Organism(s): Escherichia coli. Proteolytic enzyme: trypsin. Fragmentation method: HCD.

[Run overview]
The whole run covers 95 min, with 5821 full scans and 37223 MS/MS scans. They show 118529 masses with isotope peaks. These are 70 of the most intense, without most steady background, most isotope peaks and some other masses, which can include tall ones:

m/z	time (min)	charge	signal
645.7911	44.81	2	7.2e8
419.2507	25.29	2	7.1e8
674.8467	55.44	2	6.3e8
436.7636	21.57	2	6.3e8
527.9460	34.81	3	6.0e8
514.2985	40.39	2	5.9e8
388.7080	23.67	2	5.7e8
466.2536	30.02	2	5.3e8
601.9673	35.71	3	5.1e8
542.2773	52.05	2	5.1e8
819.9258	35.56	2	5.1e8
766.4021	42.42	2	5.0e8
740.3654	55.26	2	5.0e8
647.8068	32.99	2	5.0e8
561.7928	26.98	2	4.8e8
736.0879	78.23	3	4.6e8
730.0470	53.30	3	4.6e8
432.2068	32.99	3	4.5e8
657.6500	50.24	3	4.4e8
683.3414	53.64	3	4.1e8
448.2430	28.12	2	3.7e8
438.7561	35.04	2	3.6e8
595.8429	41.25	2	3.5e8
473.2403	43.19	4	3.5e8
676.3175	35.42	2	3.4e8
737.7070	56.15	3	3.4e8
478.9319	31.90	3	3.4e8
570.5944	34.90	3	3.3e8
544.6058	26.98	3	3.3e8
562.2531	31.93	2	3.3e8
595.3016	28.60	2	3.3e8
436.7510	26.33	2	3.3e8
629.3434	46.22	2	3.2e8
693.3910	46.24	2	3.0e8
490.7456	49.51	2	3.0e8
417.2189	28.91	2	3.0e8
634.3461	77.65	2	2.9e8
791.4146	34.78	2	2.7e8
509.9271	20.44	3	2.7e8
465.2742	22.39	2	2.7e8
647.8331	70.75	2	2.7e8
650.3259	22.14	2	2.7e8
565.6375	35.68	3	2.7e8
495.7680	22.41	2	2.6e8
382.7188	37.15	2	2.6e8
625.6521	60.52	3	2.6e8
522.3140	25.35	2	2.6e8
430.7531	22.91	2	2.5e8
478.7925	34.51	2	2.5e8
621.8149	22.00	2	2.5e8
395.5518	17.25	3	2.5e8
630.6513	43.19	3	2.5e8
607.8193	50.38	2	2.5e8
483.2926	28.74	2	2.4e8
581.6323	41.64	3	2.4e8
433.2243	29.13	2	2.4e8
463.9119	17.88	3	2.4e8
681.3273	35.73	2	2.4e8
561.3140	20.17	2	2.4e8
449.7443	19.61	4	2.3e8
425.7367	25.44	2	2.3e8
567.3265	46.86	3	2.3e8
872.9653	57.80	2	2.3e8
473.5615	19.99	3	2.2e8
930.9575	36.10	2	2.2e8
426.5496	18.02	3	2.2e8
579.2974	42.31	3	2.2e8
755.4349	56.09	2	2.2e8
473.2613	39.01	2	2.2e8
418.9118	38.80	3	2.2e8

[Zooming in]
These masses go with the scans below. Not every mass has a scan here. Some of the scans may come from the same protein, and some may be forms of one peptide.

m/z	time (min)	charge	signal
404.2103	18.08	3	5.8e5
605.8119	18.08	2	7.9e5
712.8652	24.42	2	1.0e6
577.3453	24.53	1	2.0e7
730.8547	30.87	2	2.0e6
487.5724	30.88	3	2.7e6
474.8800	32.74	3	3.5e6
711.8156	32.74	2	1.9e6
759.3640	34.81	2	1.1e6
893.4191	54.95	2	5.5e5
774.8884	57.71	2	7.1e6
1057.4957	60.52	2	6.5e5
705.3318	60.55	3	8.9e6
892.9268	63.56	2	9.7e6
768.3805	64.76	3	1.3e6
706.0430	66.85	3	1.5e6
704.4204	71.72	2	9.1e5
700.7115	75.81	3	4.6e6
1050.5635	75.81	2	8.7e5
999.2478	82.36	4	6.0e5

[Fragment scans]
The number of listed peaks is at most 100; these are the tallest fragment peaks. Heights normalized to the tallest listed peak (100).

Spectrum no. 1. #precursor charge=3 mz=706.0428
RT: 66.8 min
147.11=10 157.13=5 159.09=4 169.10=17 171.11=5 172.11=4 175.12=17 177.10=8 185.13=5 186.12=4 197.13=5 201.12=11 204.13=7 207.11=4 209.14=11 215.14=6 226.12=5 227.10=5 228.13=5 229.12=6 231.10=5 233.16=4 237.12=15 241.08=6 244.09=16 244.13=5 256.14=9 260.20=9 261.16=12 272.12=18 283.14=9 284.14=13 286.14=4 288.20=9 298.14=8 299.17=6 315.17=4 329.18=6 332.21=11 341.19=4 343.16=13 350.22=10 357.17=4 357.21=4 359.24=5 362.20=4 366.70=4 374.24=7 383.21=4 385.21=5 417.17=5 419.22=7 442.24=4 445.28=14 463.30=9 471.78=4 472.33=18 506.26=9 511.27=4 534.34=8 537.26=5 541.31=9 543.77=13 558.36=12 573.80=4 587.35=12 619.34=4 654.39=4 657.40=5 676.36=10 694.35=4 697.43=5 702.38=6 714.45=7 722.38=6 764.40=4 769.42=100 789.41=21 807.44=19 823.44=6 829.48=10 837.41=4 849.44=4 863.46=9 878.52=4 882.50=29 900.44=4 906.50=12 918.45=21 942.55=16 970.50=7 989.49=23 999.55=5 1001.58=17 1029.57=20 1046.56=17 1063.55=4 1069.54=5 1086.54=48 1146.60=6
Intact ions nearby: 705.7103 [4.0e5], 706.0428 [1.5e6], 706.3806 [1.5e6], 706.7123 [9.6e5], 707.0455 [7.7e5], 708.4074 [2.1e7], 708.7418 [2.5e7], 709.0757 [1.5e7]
Fragment annotation:
m/z 147.11: y1
m/z 260.20: y2
m/z 374.24: y3
m/z 445.28: y4
m/z 558.36: y5
m/z 714.45: y7
m/z 829.48: y8
m/z 1063.55: y10
m/z 350.22: b3
m/z 463.30: b4
m/z 534.34: b5
m/z 807.44: b8
m/z 906.50: b9
m/z 357.21: y3-NH3
m/z 999.55: y10-CH4SO
m/z 332.21: b3-H2O
m/z 366.70: b7-H2O²⁺
m/z 209.14: a2
Candidate sequences:
1. HVLIATDGVFSM[Oxidation]DGVIANLK - near certain
Looks chimeric with: VRGEVIDIFPAESDDIALR/3 at m/z 705.71, with y1 175.12, y2 288.20, y3 359.24, y4 472.33, b5 541.31, y5 587.35, b6 654.39, y6 702.38, b7 769.42, y7 789.41, b8 882.50, y8 918.45, y9 989.49, b9 1029.57, y10 1086.54

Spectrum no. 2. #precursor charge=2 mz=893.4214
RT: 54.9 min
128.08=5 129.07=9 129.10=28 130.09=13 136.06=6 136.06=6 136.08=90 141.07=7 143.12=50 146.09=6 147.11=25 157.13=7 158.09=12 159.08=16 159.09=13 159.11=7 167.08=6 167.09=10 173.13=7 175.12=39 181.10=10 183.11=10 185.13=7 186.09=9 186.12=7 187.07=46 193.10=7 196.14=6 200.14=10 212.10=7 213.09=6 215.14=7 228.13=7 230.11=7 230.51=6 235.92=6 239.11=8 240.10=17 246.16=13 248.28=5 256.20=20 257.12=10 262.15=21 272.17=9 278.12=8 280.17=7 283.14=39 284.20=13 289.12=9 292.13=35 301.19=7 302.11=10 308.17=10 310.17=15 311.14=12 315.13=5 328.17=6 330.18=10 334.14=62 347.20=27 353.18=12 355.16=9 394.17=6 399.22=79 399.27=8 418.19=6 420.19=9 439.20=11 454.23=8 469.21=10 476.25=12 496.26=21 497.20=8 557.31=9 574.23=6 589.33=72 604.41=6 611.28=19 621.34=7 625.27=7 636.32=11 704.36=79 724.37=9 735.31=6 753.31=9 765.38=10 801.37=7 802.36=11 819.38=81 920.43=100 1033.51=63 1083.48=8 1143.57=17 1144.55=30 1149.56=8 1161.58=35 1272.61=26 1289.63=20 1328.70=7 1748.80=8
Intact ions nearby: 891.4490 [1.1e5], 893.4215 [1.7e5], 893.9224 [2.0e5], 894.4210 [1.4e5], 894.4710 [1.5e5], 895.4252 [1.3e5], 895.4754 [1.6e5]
Fragment annotation:
m/z 175.12: y1
m/z 246.16: y2
m/z 347.20: y3
m/z 476.25: y4
m/z 589.33: y5
m/z 704.36: y6
m/z 819.38: y7
m/z 920.43: y8
m/z 1033.51: y9
m/z 1161.58: y10
m/z 1289.63: y11
m/z 187.07: b2
m/z 334.14: b3
m/z 497.20: b4
m/z 625.27: b5
m/z 753.31: b6
m/z 158.09: y1-NH3
m/z 330.18: y3-NH3
m/z 801.37: y7-H2O
m/z 802.36: y7-NH3
m/z 1143.57: y10-H2O
m/z 1144.55: y10-NH3
m/z 1272.61: y11-NH3
m/z 636.32: y11-H2O²⁺
m/z 735.31: b6-H2O
m/z 159.08: a2
m/z 469.21: a4
m/z 215.14: int. LT
m/z 257.12: int. QQ
m/z 283.14: int. FY-CO
m/z 292.13: int. YQ
m/z 311.14: int. FY
m/z 420.19: int. YQQ
m/z 439.20: int. FYQ
m/z 136.08: Y immonium
Candidate sequences:
1. GEFYQQLTN[Deamidated]DLETAR - near certain

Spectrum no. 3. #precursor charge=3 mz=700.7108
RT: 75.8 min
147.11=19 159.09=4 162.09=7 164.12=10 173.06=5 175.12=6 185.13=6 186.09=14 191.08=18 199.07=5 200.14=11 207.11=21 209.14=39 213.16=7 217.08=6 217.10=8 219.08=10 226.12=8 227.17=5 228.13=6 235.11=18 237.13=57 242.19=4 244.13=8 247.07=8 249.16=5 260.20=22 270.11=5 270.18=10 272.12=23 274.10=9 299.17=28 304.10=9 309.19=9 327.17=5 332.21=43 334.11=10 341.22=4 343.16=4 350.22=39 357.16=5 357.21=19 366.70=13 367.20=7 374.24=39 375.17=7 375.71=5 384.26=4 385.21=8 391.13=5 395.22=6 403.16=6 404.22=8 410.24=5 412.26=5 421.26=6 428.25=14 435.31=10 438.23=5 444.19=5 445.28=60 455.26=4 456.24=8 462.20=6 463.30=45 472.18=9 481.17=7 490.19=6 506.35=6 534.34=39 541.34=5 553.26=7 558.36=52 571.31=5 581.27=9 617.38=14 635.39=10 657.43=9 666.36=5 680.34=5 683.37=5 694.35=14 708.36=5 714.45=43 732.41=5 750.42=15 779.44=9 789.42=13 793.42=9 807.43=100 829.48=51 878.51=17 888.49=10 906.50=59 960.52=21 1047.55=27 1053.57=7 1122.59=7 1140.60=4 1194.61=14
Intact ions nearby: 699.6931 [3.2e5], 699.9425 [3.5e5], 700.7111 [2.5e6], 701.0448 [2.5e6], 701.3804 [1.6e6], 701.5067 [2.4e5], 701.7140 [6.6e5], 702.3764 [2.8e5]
Against scan 1, the neutral mass is about 16.00 Da lighter. Recurring here: scan 1's b9, y1, y2, y3, y4, y5, y7 and y8. Shifted by that mass: scan 1's y10 to 1047.55.
Fragment annotation:
m/z 147.11: y1
m/z 260.20: y2
m/z 374.24: y3
m/z 445.28: y4
m/z 558.36: y5
m/z 657.43: y6
m/z 714.45: y7
m/z 829.48: y8
m/z 960.52: y9
m/z 1047.55: y10
m/z 1194.61: y11
m/z 237.13: b2
m/z 350.22: b3
m/z 463.30: b4
m/z 534.34: b5
m/z 635.39: b6
m/z 750.42: b7
m/z 375.71: b7²⁺
m/z 807.43: b8
m/z 404.22: b8²⁺
m/z 906.50: b9
m/z 1053.57: b10
m/z 1140.60: b11
m/z 242.19: y2-H2O
m/z 357.21: y3-NH3
m/z 428.25: y4-NH3
m/z 541.34: y5-NH3
m/z 332.21: b3-H2O
m/z 617.38: b6-H2O
m/z 309.19: b6-H2O²⁺
m/z 732.41: b7-H2O
m/z 366.70: b7-H2O²⁺
m/z 789.42: b8-H2O
m/z 395.22: b8-H2O²⁺
m/z 888.49: b9-H2O
m/z 1122.59: b11-H2O
m/z 209.14: a2
m/z 435.31: a4
m/z 779.44: a8
m/z 878.51: a9
m/z 173.06: int. DG
m/z 185.13: int. IA
m/z 186.09: int. AN
m/z 191.08: int. SM-CO
m/z 199.07: int. TD-H2O
m/z 200.14: int. NL-CO
m/z 207.11: int. FS-CO
m/z 213.16: int. VL
m/z 217.08: int. TD
m/z 217.10: int. FS-H2O
m/z 219.08: int. SM
m/z 227.17: int. LI
m/z 228.13: int. NL
m/z 235.11: int. FS
m/z 247.07: int. MD
m/z 270.18: int. GVI
m/z 272.12: int. DGV
m/z 274.10: int. TDG
m/z 299.17: int. IAN
m/z 304.10: int. MDG
m/z 334.11: int. SMD
m/z 341.22: int. GVIA
m/z 385.21: int. DGVI
m/z 391.13: int. SMDG
m/z 403.16: int. MDGV
m/z 412.26: int. IANL
m/z 481.17: int. FSMD
Candidate sequences:
1. HVLIATDGVFSMDGVIANLK - near certain

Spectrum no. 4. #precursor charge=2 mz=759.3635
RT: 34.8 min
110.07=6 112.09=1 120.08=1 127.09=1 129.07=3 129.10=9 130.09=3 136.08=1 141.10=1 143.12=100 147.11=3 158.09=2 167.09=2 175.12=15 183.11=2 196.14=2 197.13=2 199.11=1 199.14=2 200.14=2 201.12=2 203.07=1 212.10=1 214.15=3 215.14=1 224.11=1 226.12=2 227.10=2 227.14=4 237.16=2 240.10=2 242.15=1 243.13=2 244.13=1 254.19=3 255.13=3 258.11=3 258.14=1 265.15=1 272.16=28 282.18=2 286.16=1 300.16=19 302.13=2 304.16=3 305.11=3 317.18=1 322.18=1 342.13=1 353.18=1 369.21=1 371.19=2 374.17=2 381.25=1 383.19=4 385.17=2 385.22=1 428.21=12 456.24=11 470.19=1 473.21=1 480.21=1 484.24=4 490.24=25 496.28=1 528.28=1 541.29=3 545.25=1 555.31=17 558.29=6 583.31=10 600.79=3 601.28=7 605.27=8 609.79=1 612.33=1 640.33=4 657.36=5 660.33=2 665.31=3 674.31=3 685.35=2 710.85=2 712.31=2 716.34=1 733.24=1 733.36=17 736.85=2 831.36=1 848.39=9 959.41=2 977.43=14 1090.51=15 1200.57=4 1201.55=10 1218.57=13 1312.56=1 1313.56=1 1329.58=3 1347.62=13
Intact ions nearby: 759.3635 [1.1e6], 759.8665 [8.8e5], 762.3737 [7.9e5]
Fragment annotation:
m/z 175.12: y1
m/z 304.16: y2
m/z 490.24: y3
m/z 605.27: y4
m/z 733.36: y5
m/z 848.39: y6
m/z 977.43: y7
m/z 1090.51: y8
m/z 1218.57: y9
m/z 609.79: y9²⁺
m/z 1347.62: y10
m/z 674.31: y10²⁺
m/z 300.16: b2
m/z 428.21: b3
m/z 541.29: b4
m/z 158.09: y1-NH3
m/z 473.21: y3-NH3
m/z 716.34: y5-NH3
m/z 831.36: y6-NH3
m/z 480.21: y7-H2O²⁺
m/z 1200.57: y9-H2O
m/z 1201.55: y9-NH3
m/z 600.79: y9-H2O²⁺
m/z 601.28: y9-NH3²⁺
m/z 665.31: y10-H2O²⁺
m/z 143.12: a1
m/z 272.16: a2
m/z 214.15: int. QL-CO
m/z 215.14: int. LE-CO
m/z 240.10: int. EQ-H2O
m/z 242.15: int. QL
m/z 243.13: int. LE
m/z 244.13: int. DK
m/z 258.11: int. EQ
m/z 353.18: int. EQL-H2O
m/z 371.19: int. EQL
m/z 112.09: R-NH3 immonium
Candidate sequences:
1. [Carbamidomethyl]-IEQLEDKDWER - very likely

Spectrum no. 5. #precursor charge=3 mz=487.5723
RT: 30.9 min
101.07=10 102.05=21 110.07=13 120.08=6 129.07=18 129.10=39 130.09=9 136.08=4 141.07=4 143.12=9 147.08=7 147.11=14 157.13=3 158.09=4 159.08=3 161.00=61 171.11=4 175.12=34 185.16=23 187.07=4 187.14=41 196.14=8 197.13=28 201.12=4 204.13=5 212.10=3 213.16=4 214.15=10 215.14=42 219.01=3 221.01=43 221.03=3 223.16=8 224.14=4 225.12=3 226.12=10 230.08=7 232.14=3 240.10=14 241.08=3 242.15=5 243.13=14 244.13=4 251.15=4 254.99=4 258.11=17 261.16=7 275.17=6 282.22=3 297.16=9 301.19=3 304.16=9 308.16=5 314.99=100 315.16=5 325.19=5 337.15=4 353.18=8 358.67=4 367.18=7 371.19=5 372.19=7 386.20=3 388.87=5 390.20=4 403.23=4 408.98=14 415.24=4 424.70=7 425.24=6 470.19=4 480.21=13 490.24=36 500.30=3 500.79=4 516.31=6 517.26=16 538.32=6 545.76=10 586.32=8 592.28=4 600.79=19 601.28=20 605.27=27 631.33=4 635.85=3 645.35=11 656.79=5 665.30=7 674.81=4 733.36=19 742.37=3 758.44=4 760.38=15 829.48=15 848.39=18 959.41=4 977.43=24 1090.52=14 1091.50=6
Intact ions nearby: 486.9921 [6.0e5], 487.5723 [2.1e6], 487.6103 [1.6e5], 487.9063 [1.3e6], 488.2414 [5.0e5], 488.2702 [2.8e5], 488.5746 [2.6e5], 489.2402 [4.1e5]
Compared with scan 4, the neutral mass is about 57.02 Da lighter. Recurring here: scan 4's y1, y2, y3, y4, y5, y6, y7 and y8. Shifted by that mass: that scan's b2 to 243.13, b3 to 371.19.
Fragment annotation:
m/z 175.12: y1
m/z 304.16: y2
m/z 490.24: y3
m/z 605.27: y4
m/z 733.36: y5
m/z 367.18: y5²⁺
m/z 848.39: y6
m/z 424.70: y6²⁺
m/z 977.43: y7
m/z 1090.52: y8
m/z 545.76: y8²⁺
m/z 243.13: b2
m/z 371.19: b3
m/z 158.09: y1-NH3
m/z 358.67: y5-NH3²⁺
m/z 480.21: y7-H2O²⁺
m/z 600.79: y9-H2O²⁺
m/z 601.28: y9-NH3²⁺
m/z 665.30: y10-H2O²⁺
m/z 225.12: b2-H2O
m/z 353.18: b3-H2O
m/z 215.14: a2
m/z 101.07: Q immonium
m/z 102.05: E immonium
Candidate sequences:
1. IEQLEDKDWER - near certain

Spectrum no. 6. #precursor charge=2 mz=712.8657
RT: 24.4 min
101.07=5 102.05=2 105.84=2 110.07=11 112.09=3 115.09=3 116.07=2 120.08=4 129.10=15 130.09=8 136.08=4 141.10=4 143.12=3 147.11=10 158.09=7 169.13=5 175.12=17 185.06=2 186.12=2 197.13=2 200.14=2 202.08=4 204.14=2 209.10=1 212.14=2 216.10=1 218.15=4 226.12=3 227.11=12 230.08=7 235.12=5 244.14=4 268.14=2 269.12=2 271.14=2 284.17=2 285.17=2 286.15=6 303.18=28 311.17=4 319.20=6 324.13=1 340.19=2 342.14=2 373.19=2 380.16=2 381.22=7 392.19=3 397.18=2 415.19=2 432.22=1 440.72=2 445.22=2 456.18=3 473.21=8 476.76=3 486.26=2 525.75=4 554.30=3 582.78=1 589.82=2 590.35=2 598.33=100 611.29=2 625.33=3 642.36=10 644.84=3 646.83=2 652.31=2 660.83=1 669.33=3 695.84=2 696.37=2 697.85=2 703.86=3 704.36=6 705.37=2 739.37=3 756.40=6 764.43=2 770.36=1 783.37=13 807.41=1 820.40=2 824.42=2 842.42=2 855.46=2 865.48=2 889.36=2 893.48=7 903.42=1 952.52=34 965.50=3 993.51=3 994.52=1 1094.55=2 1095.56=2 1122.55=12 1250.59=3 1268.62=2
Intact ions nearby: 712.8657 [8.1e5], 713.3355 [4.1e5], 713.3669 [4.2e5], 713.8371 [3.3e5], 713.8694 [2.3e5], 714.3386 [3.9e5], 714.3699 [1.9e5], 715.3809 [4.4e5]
Fragment annotation:
m/z 175.12: y1
m/z 303.18: y2
m/z 432.22: y3
m/z 642.36: y5
m/z 756.40: y6
m/z 855.46: y7
m/z 952.52: y8
m/z 476.76: y8²⁺
m/z 598.33: y10²⁺
m/z 230.08: b2
m/z 473.21: b4
m/z 669.33: b6
m/z 783.37: b7
m/z 392.19: b7²⁺
m/z 440.72: b8²⁺
m/z 993.51: b9
m/z 1122.55: b10
m/z 158.09: y1-NH3
m/z 285.17: y2-H2O
m/z 286.15: y2-NH3
m/z 415.19: y3-NH3
m/z 625.33: y5-NH3
m/z 739.37: y6-NH3
m/z 589.82: y10-NH3²⁺
m/z 456.18: b4-NH3
m/z 652.31: b6-NH3
m/z 202.08: a2
m/z 445.22: a4
m/z 1094.55: a10
m/z 703.86: parent-H2O²⁺
m/z 704.36: parent-NH3²⁺
m/z 169.13: int. PV-CO
m/z 197.13: int. PV
m/z 244.14: int. SR
m/z 311.17: int. PVN
m/z 340.19: int. PLE
m/z 101.07: Q immonium
m/z 102.05: E immonium
m/z 112.09: R-NH3 immonium
m/z 1095.56: a10+i
Candidate sequences:
1. [Carbamidomethyl]-GDSRPVNPLEQR - likely
2. GD[Carbamidomethyl]SRPVNPLEQR - long shot
Positional isomers that this scan does not fully resolve.

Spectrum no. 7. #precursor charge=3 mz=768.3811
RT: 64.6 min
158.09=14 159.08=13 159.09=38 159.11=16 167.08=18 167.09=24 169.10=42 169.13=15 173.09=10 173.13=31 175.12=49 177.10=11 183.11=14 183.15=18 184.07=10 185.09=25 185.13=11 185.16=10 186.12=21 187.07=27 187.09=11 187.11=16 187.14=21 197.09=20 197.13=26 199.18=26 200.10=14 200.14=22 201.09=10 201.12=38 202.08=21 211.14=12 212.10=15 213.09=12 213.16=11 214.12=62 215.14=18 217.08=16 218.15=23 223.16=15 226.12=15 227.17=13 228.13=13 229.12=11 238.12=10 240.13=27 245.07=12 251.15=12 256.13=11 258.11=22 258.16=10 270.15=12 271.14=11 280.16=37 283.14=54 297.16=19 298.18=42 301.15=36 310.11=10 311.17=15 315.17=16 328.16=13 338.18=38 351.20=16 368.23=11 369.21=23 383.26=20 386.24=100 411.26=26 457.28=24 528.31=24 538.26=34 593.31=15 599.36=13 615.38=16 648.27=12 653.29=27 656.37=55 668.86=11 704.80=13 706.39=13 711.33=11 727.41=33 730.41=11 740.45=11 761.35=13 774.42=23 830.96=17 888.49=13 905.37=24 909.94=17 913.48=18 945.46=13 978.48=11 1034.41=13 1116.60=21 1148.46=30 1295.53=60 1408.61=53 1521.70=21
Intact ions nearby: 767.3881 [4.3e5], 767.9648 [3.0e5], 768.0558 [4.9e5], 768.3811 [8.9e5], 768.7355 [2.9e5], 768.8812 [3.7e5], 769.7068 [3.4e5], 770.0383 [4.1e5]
Fragment annotation:
m/z 175.12: y1
m/z 338.18: y2
m/z 538.26: y4
m/z 653.29: y5
m/z 905.37: y7
m/z 1148.46: y9
m/z 1295.53: y10
m/z 648.27: y10²⁺
m/z 1408.61: y11
m/z 1521.70: y12
m/z 761.35: y12²⁺
m/z 909.94: y15²⁺
m/z 945.46: y16²⁺
m/z 214.12: b2
m/z 301.15: b3
m/z 158.09: y1-NH3
m/z 197.09: b2-NH3
m/z 283.14: b3-H2O
m/z 186.12: a2
m/z 238.12: int. APS-H2O
m/z 256.13: int. APS
m/z 280.16: int. PSL-H2O
m/z 297.16: int. NSI-H2O
m/z 298.18: int. PSL
m/z 315.17: int. NSI
m/z 369.21: int. SIAP
m/z 411.26: int. PSLI
Candidate sequences:
1. VNSIAPSLILFNEHDDAEYR - near certain

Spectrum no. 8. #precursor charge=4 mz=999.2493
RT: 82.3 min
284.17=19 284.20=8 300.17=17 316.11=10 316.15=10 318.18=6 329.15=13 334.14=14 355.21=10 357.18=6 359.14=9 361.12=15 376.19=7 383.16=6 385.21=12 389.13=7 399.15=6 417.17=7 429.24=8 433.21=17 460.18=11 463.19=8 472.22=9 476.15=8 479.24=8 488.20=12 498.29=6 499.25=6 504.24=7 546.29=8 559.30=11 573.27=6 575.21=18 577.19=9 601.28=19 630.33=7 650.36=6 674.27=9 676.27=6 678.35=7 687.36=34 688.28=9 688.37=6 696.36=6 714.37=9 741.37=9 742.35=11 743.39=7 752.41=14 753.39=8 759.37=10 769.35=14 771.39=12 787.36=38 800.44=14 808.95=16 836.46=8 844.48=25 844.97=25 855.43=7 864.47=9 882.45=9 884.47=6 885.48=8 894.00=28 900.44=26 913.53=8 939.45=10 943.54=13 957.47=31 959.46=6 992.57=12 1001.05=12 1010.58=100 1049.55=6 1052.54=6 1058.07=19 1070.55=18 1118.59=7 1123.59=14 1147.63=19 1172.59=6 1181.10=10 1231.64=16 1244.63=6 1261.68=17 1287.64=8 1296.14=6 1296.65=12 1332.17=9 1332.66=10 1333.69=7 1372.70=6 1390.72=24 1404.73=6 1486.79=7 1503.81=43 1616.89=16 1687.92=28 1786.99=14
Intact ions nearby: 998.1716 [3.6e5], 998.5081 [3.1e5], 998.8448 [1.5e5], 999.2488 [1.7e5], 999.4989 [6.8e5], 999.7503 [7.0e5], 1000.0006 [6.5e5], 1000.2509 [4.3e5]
Fragment annotation:
m/z 284.17: y2
m/z 355.21: y3
m/z 559.30: y5
m/z 630.33: y6
m/z 687.36: y7
m/z 800.44: y8
m/z 913.53: y9
m/z 1010.58: y10
m/z 1147.63: y11
m/z 1261.68: y12
m/z 1390.72: y13
m/z 1503.81: y14
m/z 752.41: y14²⁺
m/z 1616.89: y15
m/z 808.95: y15²⁺
m/z 1687.92: y16
m/z 1786.99: y17
m/z 894.00: y17²⁺
m/z 943.54: y18²⁺
m/z 1001.05: y19²⁺
m/z 1058.07: y20²⁺
m/z 1123.59: y21²⁺
m/z 1181.10: y22²⁺
m/z 1231.64: y23²⁺
m/z 1296.14: y24²⁺
m/z 300.17: b2
m/z 472.22: b4
m/z 573.27: b5
m/z 787.36: b7
m/z 900.44: b8
m/z 957.47: b9
m/z 1070.55: b10
m/z 1332.66: b12
m/z 1244.63: y12-NH3
m/z 1372.70: y13-H2O
m/z 1486.79: y14-NH3
m/z 885.48: y17-NH3²⁺
m/z 1049.55: y20-NH3²⁺
m/z 1172.59: y22-NH3²⁺
m/z 1287.64: y24-NH3²⁺
m/z 769.35: b7-H2O
m/z 939.45: b9-H2O
m/z 1052.54: b10-H2O
m/z 284.20: int. IGL
m/z 316.11: int. DAE
m/z 316.15: int. TDV
m/z 318.18: int. GLF
m/z 329.15: int. NDV
m/z 334.14: int. FDA
m/z 359.14: int. WGD
m/z 361.12: int. DMN
m/z 376.19: int. LFD
m/z 385.21: int. DVIG
m/z 389.13: int. GDTD
m/z 429.24: int. TDVI
m/z 433.21: int. GLFD
m/z 460.18: int. WGDT
m/z 476.15: int. DMND
m/z 1296.65: y24²⁺+i
Candidate sequences:
1. LWGDTDVIGLFDAETDMNDVVAILENHPLLGAGFAHK - near certain

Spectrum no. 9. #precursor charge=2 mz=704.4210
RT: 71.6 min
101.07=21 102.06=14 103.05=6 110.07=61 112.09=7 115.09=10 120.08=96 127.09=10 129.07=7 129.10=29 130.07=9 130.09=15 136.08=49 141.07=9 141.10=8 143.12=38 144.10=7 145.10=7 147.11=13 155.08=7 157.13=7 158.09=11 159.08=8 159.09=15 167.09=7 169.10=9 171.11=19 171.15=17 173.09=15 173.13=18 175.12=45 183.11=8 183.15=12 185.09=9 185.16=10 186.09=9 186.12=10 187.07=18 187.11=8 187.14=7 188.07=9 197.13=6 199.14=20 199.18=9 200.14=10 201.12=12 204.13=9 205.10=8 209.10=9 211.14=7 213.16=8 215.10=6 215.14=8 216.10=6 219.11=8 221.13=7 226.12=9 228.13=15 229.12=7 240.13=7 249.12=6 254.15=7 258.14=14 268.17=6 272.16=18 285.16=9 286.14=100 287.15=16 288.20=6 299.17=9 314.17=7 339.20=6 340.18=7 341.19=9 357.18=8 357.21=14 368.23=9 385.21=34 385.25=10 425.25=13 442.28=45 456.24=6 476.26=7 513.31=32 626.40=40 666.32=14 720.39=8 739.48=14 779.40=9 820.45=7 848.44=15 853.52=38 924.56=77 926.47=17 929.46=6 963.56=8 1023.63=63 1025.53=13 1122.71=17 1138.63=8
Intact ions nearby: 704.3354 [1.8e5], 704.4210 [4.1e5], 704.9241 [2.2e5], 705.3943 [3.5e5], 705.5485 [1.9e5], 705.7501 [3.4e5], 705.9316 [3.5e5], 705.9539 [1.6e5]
Fragment annotation:
m/z 175.12: y1
m/z 288.20: y2
m/z 385.25: y3
m/z 442.28: y4
m/z 513.31: y5
m/z 626.40: y6
m/z 739.48: y7
m/z 853.52: y8
m/z 924.56: y9
m/z 1023.63: y10
m/z 1122.71: y11
m/z 187.07: b2
m/z 286.14: b3
m/z 385.21: b4
m/z 158.09: y1-NH3
m/z 368.23: y3-NH3
m/z 425.25: y4-NH3
m/z 159.08: a2
m/z 258.14: a3
m/z 357.21: a4
m/z 226.12: int. AGP
m/z 268.17: int. GPL
m/z 285.16: int. VAN
m/z 299.17: int. ANI
m/z 314.17: int. DVV
m/z 339.20: int. LAGP
m/z 112.09: R-NH3 immonium
Candidate sequences:
1. ADVVVANILAGPLR - near certain
Looks chimeric with: TAVLVFLGAEYAR/2 at m/z 705.40, with b2 173.09, b3 272.16, y6 666.32, y7 779.40, y8 926.47, y10 1138.63

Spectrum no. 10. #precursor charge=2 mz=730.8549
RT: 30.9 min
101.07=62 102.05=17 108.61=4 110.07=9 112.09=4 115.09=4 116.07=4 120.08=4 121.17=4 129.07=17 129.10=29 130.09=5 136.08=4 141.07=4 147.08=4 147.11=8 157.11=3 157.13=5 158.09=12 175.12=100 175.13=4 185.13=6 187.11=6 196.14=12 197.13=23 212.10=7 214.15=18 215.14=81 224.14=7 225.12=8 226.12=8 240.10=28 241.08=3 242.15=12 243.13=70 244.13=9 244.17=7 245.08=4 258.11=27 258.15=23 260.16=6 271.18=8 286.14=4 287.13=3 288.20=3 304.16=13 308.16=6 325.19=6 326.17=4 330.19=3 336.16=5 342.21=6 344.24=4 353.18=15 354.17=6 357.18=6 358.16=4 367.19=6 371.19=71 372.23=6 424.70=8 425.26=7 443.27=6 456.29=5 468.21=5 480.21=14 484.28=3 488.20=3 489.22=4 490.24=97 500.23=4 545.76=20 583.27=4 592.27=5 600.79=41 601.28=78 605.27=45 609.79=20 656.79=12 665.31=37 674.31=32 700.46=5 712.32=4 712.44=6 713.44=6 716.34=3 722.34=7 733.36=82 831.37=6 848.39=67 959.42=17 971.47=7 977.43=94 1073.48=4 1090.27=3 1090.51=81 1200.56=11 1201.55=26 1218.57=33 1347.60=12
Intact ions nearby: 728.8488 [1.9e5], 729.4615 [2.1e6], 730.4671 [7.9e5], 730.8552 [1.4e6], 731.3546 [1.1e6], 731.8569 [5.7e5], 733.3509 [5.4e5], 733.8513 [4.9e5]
The same neutral mass as scan 5, in a different charge state and at about the same time. Shared peaks include that scan's y4, y5, y5²⁺, y6, y6²⁺, y7, y8 and y8²⁺.
Fragment annotation:
m/z 175.12: y1
m/z 304.16: y2
m/z 490.24: y3
m/z 605.27: y4
m/z 733.36: y5
m/z 367.19: y5²⁺
m/z 848.39: y6
m/z 424.70: y6²⁺
m/z 977.43: y7
m/z 489.22: y7²⁺
m/z 1090.51: y8
m/z 545.76: y8²⁺
m/z 1218.57: y9
m/z 609.79: y9²⁺
m/z 1347.60: y10
m/z 674.31: y10²⁺
m/z 243.13: b2
m/z 371.19: b3
m/z 484.28: b4
m/z 971.47: b8
m/z 157.11: y1-H2O
m/z 158.09: y1-NH3
m/z 287.13: y2-NH3
m/z 716.34: y5-NH3
m/z 831.37: y6-NH3
m/z 959.42: y7-H2O
m/z 480.21: y7-H2O²⁺
m/z 1073.48: y8-NH3
m/z 1200.56: y9-H2O
m/z 1201.55: y9-NH3
m/z 600.79: y9-H2O²⁺
m/z 601.28: y9-NH3²⁺
m/z 665.31: y10-H2O²⁺
m/z 225.12: b2-H2O
m/z 353.18: b3-H2O
m/z 354.17: b3-NH3
m/z 215.14: a2
m/z 722.34: parent-NH3²⁺
m/z 214.15: int. QL-CO
m/z 240.10: int. EQ-H2O
m/z 242.15: int. QL
m/z 244.13: int. DK
m/z 245.08: int. ED
m/z 258.11: int. EQ
m/z 500.23: int. EQLE
m/z 101.07: Q immonium
m/z 102.05: E immonium
m/z 112.09: R-NH3 immonium
Candidate sequences:
1. IEQLEDKDWER - near certain

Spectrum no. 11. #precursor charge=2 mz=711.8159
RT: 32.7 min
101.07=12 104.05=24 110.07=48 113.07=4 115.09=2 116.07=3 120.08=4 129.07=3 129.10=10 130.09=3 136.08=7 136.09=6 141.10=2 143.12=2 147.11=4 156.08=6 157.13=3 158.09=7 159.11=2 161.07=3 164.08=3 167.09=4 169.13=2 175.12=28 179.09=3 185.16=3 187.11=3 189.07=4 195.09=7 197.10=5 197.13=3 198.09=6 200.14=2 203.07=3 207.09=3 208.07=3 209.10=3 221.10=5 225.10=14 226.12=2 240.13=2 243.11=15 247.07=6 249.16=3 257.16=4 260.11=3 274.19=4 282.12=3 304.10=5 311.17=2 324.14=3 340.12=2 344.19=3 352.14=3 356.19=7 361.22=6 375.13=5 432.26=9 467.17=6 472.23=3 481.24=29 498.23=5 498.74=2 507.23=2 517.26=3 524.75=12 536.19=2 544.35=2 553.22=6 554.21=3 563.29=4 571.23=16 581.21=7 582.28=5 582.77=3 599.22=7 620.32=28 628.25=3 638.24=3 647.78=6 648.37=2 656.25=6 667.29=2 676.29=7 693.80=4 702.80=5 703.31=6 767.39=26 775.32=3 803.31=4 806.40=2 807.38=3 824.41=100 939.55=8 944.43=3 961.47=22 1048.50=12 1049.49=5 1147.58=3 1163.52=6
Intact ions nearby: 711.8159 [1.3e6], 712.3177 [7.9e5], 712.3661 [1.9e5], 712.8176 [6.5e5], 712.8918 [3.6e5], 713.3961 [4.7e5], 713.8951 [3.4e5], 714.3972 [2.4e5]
Fragment annotation:
m/z 175.12: y1
m/z 274.19: y2
m/z 361.22: y3
m/z 432.26: y4
m/z 563.29: y5
m/z 620.32: y6
m/z 767.39: y7
m/z 824.41: y8
m/z 961.47: y9
m/z 481.24: y9²⁺
m/z 1048.50: y10
m/z 524.75: y10²⁺
m/z 1163.52: y11
m/z 647.78: y12²⁺
m/z 676.29: y13²⁺
m/z 129.07: b2
m/z 260.11: b3
m/z 375.13: b4
m/z 599.22: b6
m/z 656.25: b7
m/z 803.31: b8
m/z 158.09: y1-NH3
m/z 257.16: y2-NH3
m/z 344.19: y3-NH3
m/z 806.40: y8-H2O
m/z 807.38: y8-NH3
m/z 944.43: y9-NH3
m/z 472.23: y9-H2O²⁺
m/z 667.29: y13-H2O²⁺
m/z 581.21: b6-H2O
m/z 638.24: b7-H2O
m/z 101.07: a2
m/z 571.23: a6
m/z 628.25: a7
m/z 775.32: a8
m/z 702.80: parent-H2O²⁺
m/z 703.31: parent-NH3²⁺
m/z 159.11: int. SV-CO
m/z 161.07: int. GM-CO
m/z 167.09: int. HG-CO
m/z 187.11: int. SV
m/z 189.07: int. GM
m/z 195.09: int. HG
m/z 197.10: int. SH-CO
m/z 203.07: int. DS
m/z 207.09: int. SH-H2O
m/z 225.10: int. SH
m/z 247.07: int. MD
m/z 282.12: int. SHG
m/z 304.10: int. GMD
m/z 340.12: int. DSH
m/z 104.05: M immonium
m/z 110.07: H immonium
m/z 120.08: F immonium
Candidate sequences:
1. AGMDSHGFGMASVR - near certain

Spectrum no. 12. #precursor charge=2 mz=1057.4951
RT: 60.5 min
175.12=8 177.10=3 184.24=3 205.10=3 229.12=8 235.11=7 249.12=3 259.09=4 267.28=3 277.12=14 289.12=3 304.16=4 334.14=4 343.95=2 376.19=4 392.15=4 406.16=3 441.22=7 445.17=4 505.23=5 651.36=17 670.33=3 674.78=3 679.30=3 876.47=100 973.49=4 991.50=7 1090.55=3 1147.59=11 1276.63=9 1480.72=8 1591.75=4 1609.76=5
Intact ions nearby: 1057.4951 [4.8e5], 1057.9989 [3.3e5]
Fragment annotation:
m/z 175.12: y1
m/z 304.16: y2
m/z 441.22: y3
m/z 651.36: y5
m/z 876.47: y7
m/z 991.50: y8
m/z 1147.59: y10
m/z 1276.63: y11
m/z 1480.72: y13
m/z 1609.76: y14
m/z 229.12: b2
m/z 376.19: b3
m/z 505.23: b4
m/z 973.49: y8-H2O
m/z 1591.75: y14-H2O
m/z 177.10: int. GF-CO
m/z 205.10: int. GF
m/z 249.12: int. FE-CO
m/z 259.09: int. EE
m/z 277.12: int. FE
m/z 334.14: int. EGF
m/z 392.15: int. DFE
m/z 406.16: int. FEE
Candidate sequences:
1. LDFEEGFEGVDPQPLHER - near certain

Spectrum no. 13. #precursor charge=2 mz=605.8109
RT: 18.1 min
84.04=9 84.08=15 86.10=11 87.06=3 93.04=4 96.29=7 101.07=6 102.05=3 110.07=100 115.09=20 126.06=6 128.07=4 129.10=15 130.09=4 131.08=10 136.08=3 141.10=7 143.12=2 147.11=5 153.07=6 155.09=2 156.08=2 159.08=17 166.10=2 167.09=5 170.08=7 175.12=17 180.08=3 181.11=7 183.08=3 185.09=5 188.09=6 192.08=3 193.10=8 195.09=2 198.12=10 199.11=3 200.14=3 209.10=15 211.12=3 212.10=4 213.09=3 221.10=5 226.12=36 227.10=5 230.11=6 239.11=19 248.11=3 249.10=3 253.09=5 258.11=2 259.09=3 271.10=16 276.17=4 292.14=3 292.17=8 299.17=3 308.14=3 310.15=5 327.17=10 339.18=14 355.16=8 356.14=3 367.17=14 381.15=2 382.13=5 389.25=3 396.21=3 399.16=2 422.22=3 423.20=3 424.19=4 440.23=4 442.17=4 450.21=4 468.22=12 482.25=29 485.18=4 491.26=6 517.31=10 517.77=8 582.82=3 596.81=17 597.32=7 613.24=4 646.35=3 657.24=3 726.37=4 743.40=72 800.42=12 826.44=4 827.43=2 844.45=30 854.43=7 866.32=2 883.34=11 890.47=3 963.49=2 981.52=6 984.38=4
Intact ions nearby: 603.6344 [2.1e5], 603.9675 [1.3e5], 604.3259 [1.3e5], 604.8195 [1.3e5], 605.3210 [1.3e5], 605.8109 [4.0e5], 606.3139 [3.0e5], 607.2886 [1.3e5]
Fragment annotation:
m/z 175.12: y1
m/z 276.17: y2
m/z 389.25: y3
m/z 517.31: y4
m/z 646.35: y5
m/z 743.40: y6
m/z 844.45: y7
m/z 981.52: y8
m/z 491.26: y8²⁺
m/z 159.08: b2
m/z 230.11: b3
m/z 367.17: b4
m/z 468.22: b5
m/z 726.37: y6-NH3
m/z 826.44: y7-H2O
m/z 827.43: y7-NH3
m/z 963.49: y8-H2O
m/z 482.25: y8-H2O²⁺
m/z 517.77: y9-H2O²⁺
m/z 212.10: b3-H2O
m/z 450.21: b5-H2O
m/z 131.08: a2
m/z 339.18: a4
m/z 440.23: a5
m/z 596.81: parent-H2O²⁺
m/z 181.11: int. AH-CO
m/z 199.11: int. TP
m/z 209.10: int. AH
m/z 211.12: int. HT-CO
m/z 221.10: int. HT-H2O
m/z 227.10: int. PE
m/z 239.11: int. HT
m/z 258.11: int. EQ
m/z 355.16: int. PEQ
m/z 84.04: E-H2O immonium
m/z 86.10: L/I immonium
m/z 101.07: Q immonium
m/z 102.05: E immonium
m/z 110.07: H immonium
Candidate sequences:
1. SAAHTPEQITR - near certain

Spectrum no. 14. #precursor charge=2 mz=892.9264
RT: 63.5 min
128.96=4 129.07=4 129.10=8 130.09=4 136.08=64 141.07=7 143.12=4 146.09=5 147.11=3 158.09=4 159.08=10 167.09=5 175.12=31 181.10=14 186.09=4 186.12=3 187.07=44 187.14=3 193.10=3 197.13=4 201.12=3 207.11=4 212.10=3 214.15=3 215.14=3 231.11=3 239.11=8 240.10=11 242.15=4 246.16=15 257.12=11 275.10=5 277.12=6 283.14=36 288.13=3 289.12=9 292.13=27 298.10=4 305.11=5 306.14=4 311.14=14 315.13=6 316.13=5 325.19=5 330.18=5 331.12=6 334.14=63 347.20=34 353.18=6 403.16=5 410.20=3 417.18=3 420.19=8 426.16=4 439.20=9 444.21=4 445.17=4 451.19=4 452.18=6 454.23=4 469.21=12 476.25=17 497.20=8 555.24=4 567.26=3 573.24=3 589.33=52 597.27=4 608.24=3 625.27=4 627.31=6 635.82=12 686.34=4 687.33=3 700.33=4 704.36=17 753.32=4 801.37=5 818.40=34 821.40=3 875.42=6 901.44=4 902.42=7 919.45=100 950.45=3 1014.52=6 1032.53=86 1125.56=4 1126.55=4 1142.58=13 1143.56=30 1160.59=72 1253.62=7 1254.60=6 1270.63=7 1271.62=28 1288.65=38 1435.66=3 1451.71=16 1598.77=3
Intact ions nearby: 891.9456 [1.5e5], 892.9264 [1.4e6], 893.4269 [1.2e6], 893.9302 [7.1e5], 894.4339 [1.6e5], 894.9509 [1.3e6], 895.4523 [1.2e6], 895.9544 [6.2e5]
Compared with scan 2, the neutral mass is about 0.99 Da lighter. The peaks in common include scan 2's b4, b6, y1, y2, y3, y4, y5 and y6. Moved by the same mass: that scan's y7 to 818.40, y8 to 919.45, y9 to 1032.53, y10 to 1160.59, y11 to 1288.65.
Fragment annotation:
m/z 175.12: y1
m/z 246.16: y2
m/z 347.20: y3
m/z 476.25: y4
m/z 589.33: y5
m/z 704.36: y6
m/z 818.40: y7
m/z 919.45: y8
m/z 1032.53: y9
m/z 1160.59: y10
m/z 1288.65: y11
m/z 1451.71: y12
m/z 1598.77: y13
m/z 187.07: b2
m/z 334.14: b3
m/z 497.20: b4
m/z 753.32: b6
m/z 158.09: y1-NH3
m/z 330.18: y3-NH3
m/z 686.34: y6-H2O
m/z 687.33: y6-NH3
m/z 801.37: y7-NH3
m/z 901.44: y8-H2O
m/z 902.42: y8-NH3
m/z 1014.52: y9-H2O
m/z 1142.58: y10-H2O
m/z 1143.56: y10-NH3
m/z 1270.63: y11-H2O
m/z 1271.62: y11-NH3
m/z 635.82: y11-H2O²⁺
m/z 316.13: b3-H2O
m/z 159.08: a2
m/z 306.14: a3
m/z 469.21: a4
m/z 187.14: int. LT-CO
m/z 197.13: int. LT-H2O
m/z 214.15: int. QL-CO
m/z 215.14: int. LT
m/z 242.15: int. QL
m/z 257.12: int. QQ
m/z 277.12: int. EF
m/z 283.14: int. FY-CO
m/z 292.13: int. YQ
m/z 311.14: int. FY
m/z 331.12: int. TND
m/z 420.19: int. YQQ
m/z 439.20: int. FYQ
m/z 444.21: int. LTND
m/z 136.08: Y immonium
Candidate sequences:
1. GEFYQQLTNDLETAR - near certain

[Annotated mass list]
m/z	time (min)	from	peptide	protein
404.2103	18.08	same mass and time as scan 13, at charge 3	SAAHTPEQITR	kbl
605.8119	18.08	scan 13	SAAHTPEQITR	kbl
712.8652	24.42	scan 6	[Carbamidomethyl]-GDSRPVNPLEQR (uncertain)	hldE, if the peptide is right
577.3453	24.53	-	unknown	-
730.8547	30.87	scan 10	IEQLEDKDWER	prmA
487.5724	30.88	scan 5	IEQLEDKDWER	prmA
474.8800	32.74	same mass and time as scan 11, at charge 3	AGMDSHGFGMASVR	kbl
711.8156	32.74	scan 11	AGMDSHGFGMASVR	kbl
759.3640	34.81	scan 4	[Carbamidomethyl]-IEQLEDKDWER	prmA
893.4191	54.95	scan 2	GEFYQQLTN[Deamidated]DLETAR	kbl
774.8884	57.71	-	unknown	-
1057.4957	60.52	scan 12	LDFEEGFEGVDPQPLHER	hldE
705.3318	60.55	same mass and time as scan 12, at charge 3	LDFEEGFEGVDPQPLHER	hldE
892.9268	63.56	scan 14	GEFYQQLTNDLETAR	kbl
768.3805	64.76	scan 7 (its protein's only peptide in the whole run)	VNSIAPSLILFNEHDDAEYR	folM (rests on one peptide)
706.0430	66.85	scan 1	HVLIATDGVFSM[Oxidation]DGVIANLK	kbl
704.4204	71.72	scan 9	ADVVVANILAGPLR	prmA
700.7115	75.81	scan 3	HVLIATDGVFSMDGVIANLK	kbl
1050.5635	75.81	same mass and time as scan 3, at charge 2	HVLIATDGVFSMDGVIANLK	kbl
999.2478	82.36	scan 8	LWGDTDVIGLFDAETDMNDVVAILENHPLLGAGFAHK	prmA

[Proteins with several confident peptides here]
- Scans 1, 2, 3, 11, 13 and 14: 4 peptides of 2-amino-3-ketobutyrate coenzyme A ligase (kbl, P0AB78). These scans cover residues 3-17, 67-80, 175-194 and 372-382 of its 398 residues.
- Scans 4, 5, 8, 9 and 10: 3 peptides of Ribosomal protein L11 methyltransferase (prmA, P0A8T3). These scans cover residues 50-97 and 224-237 of its 293 residues.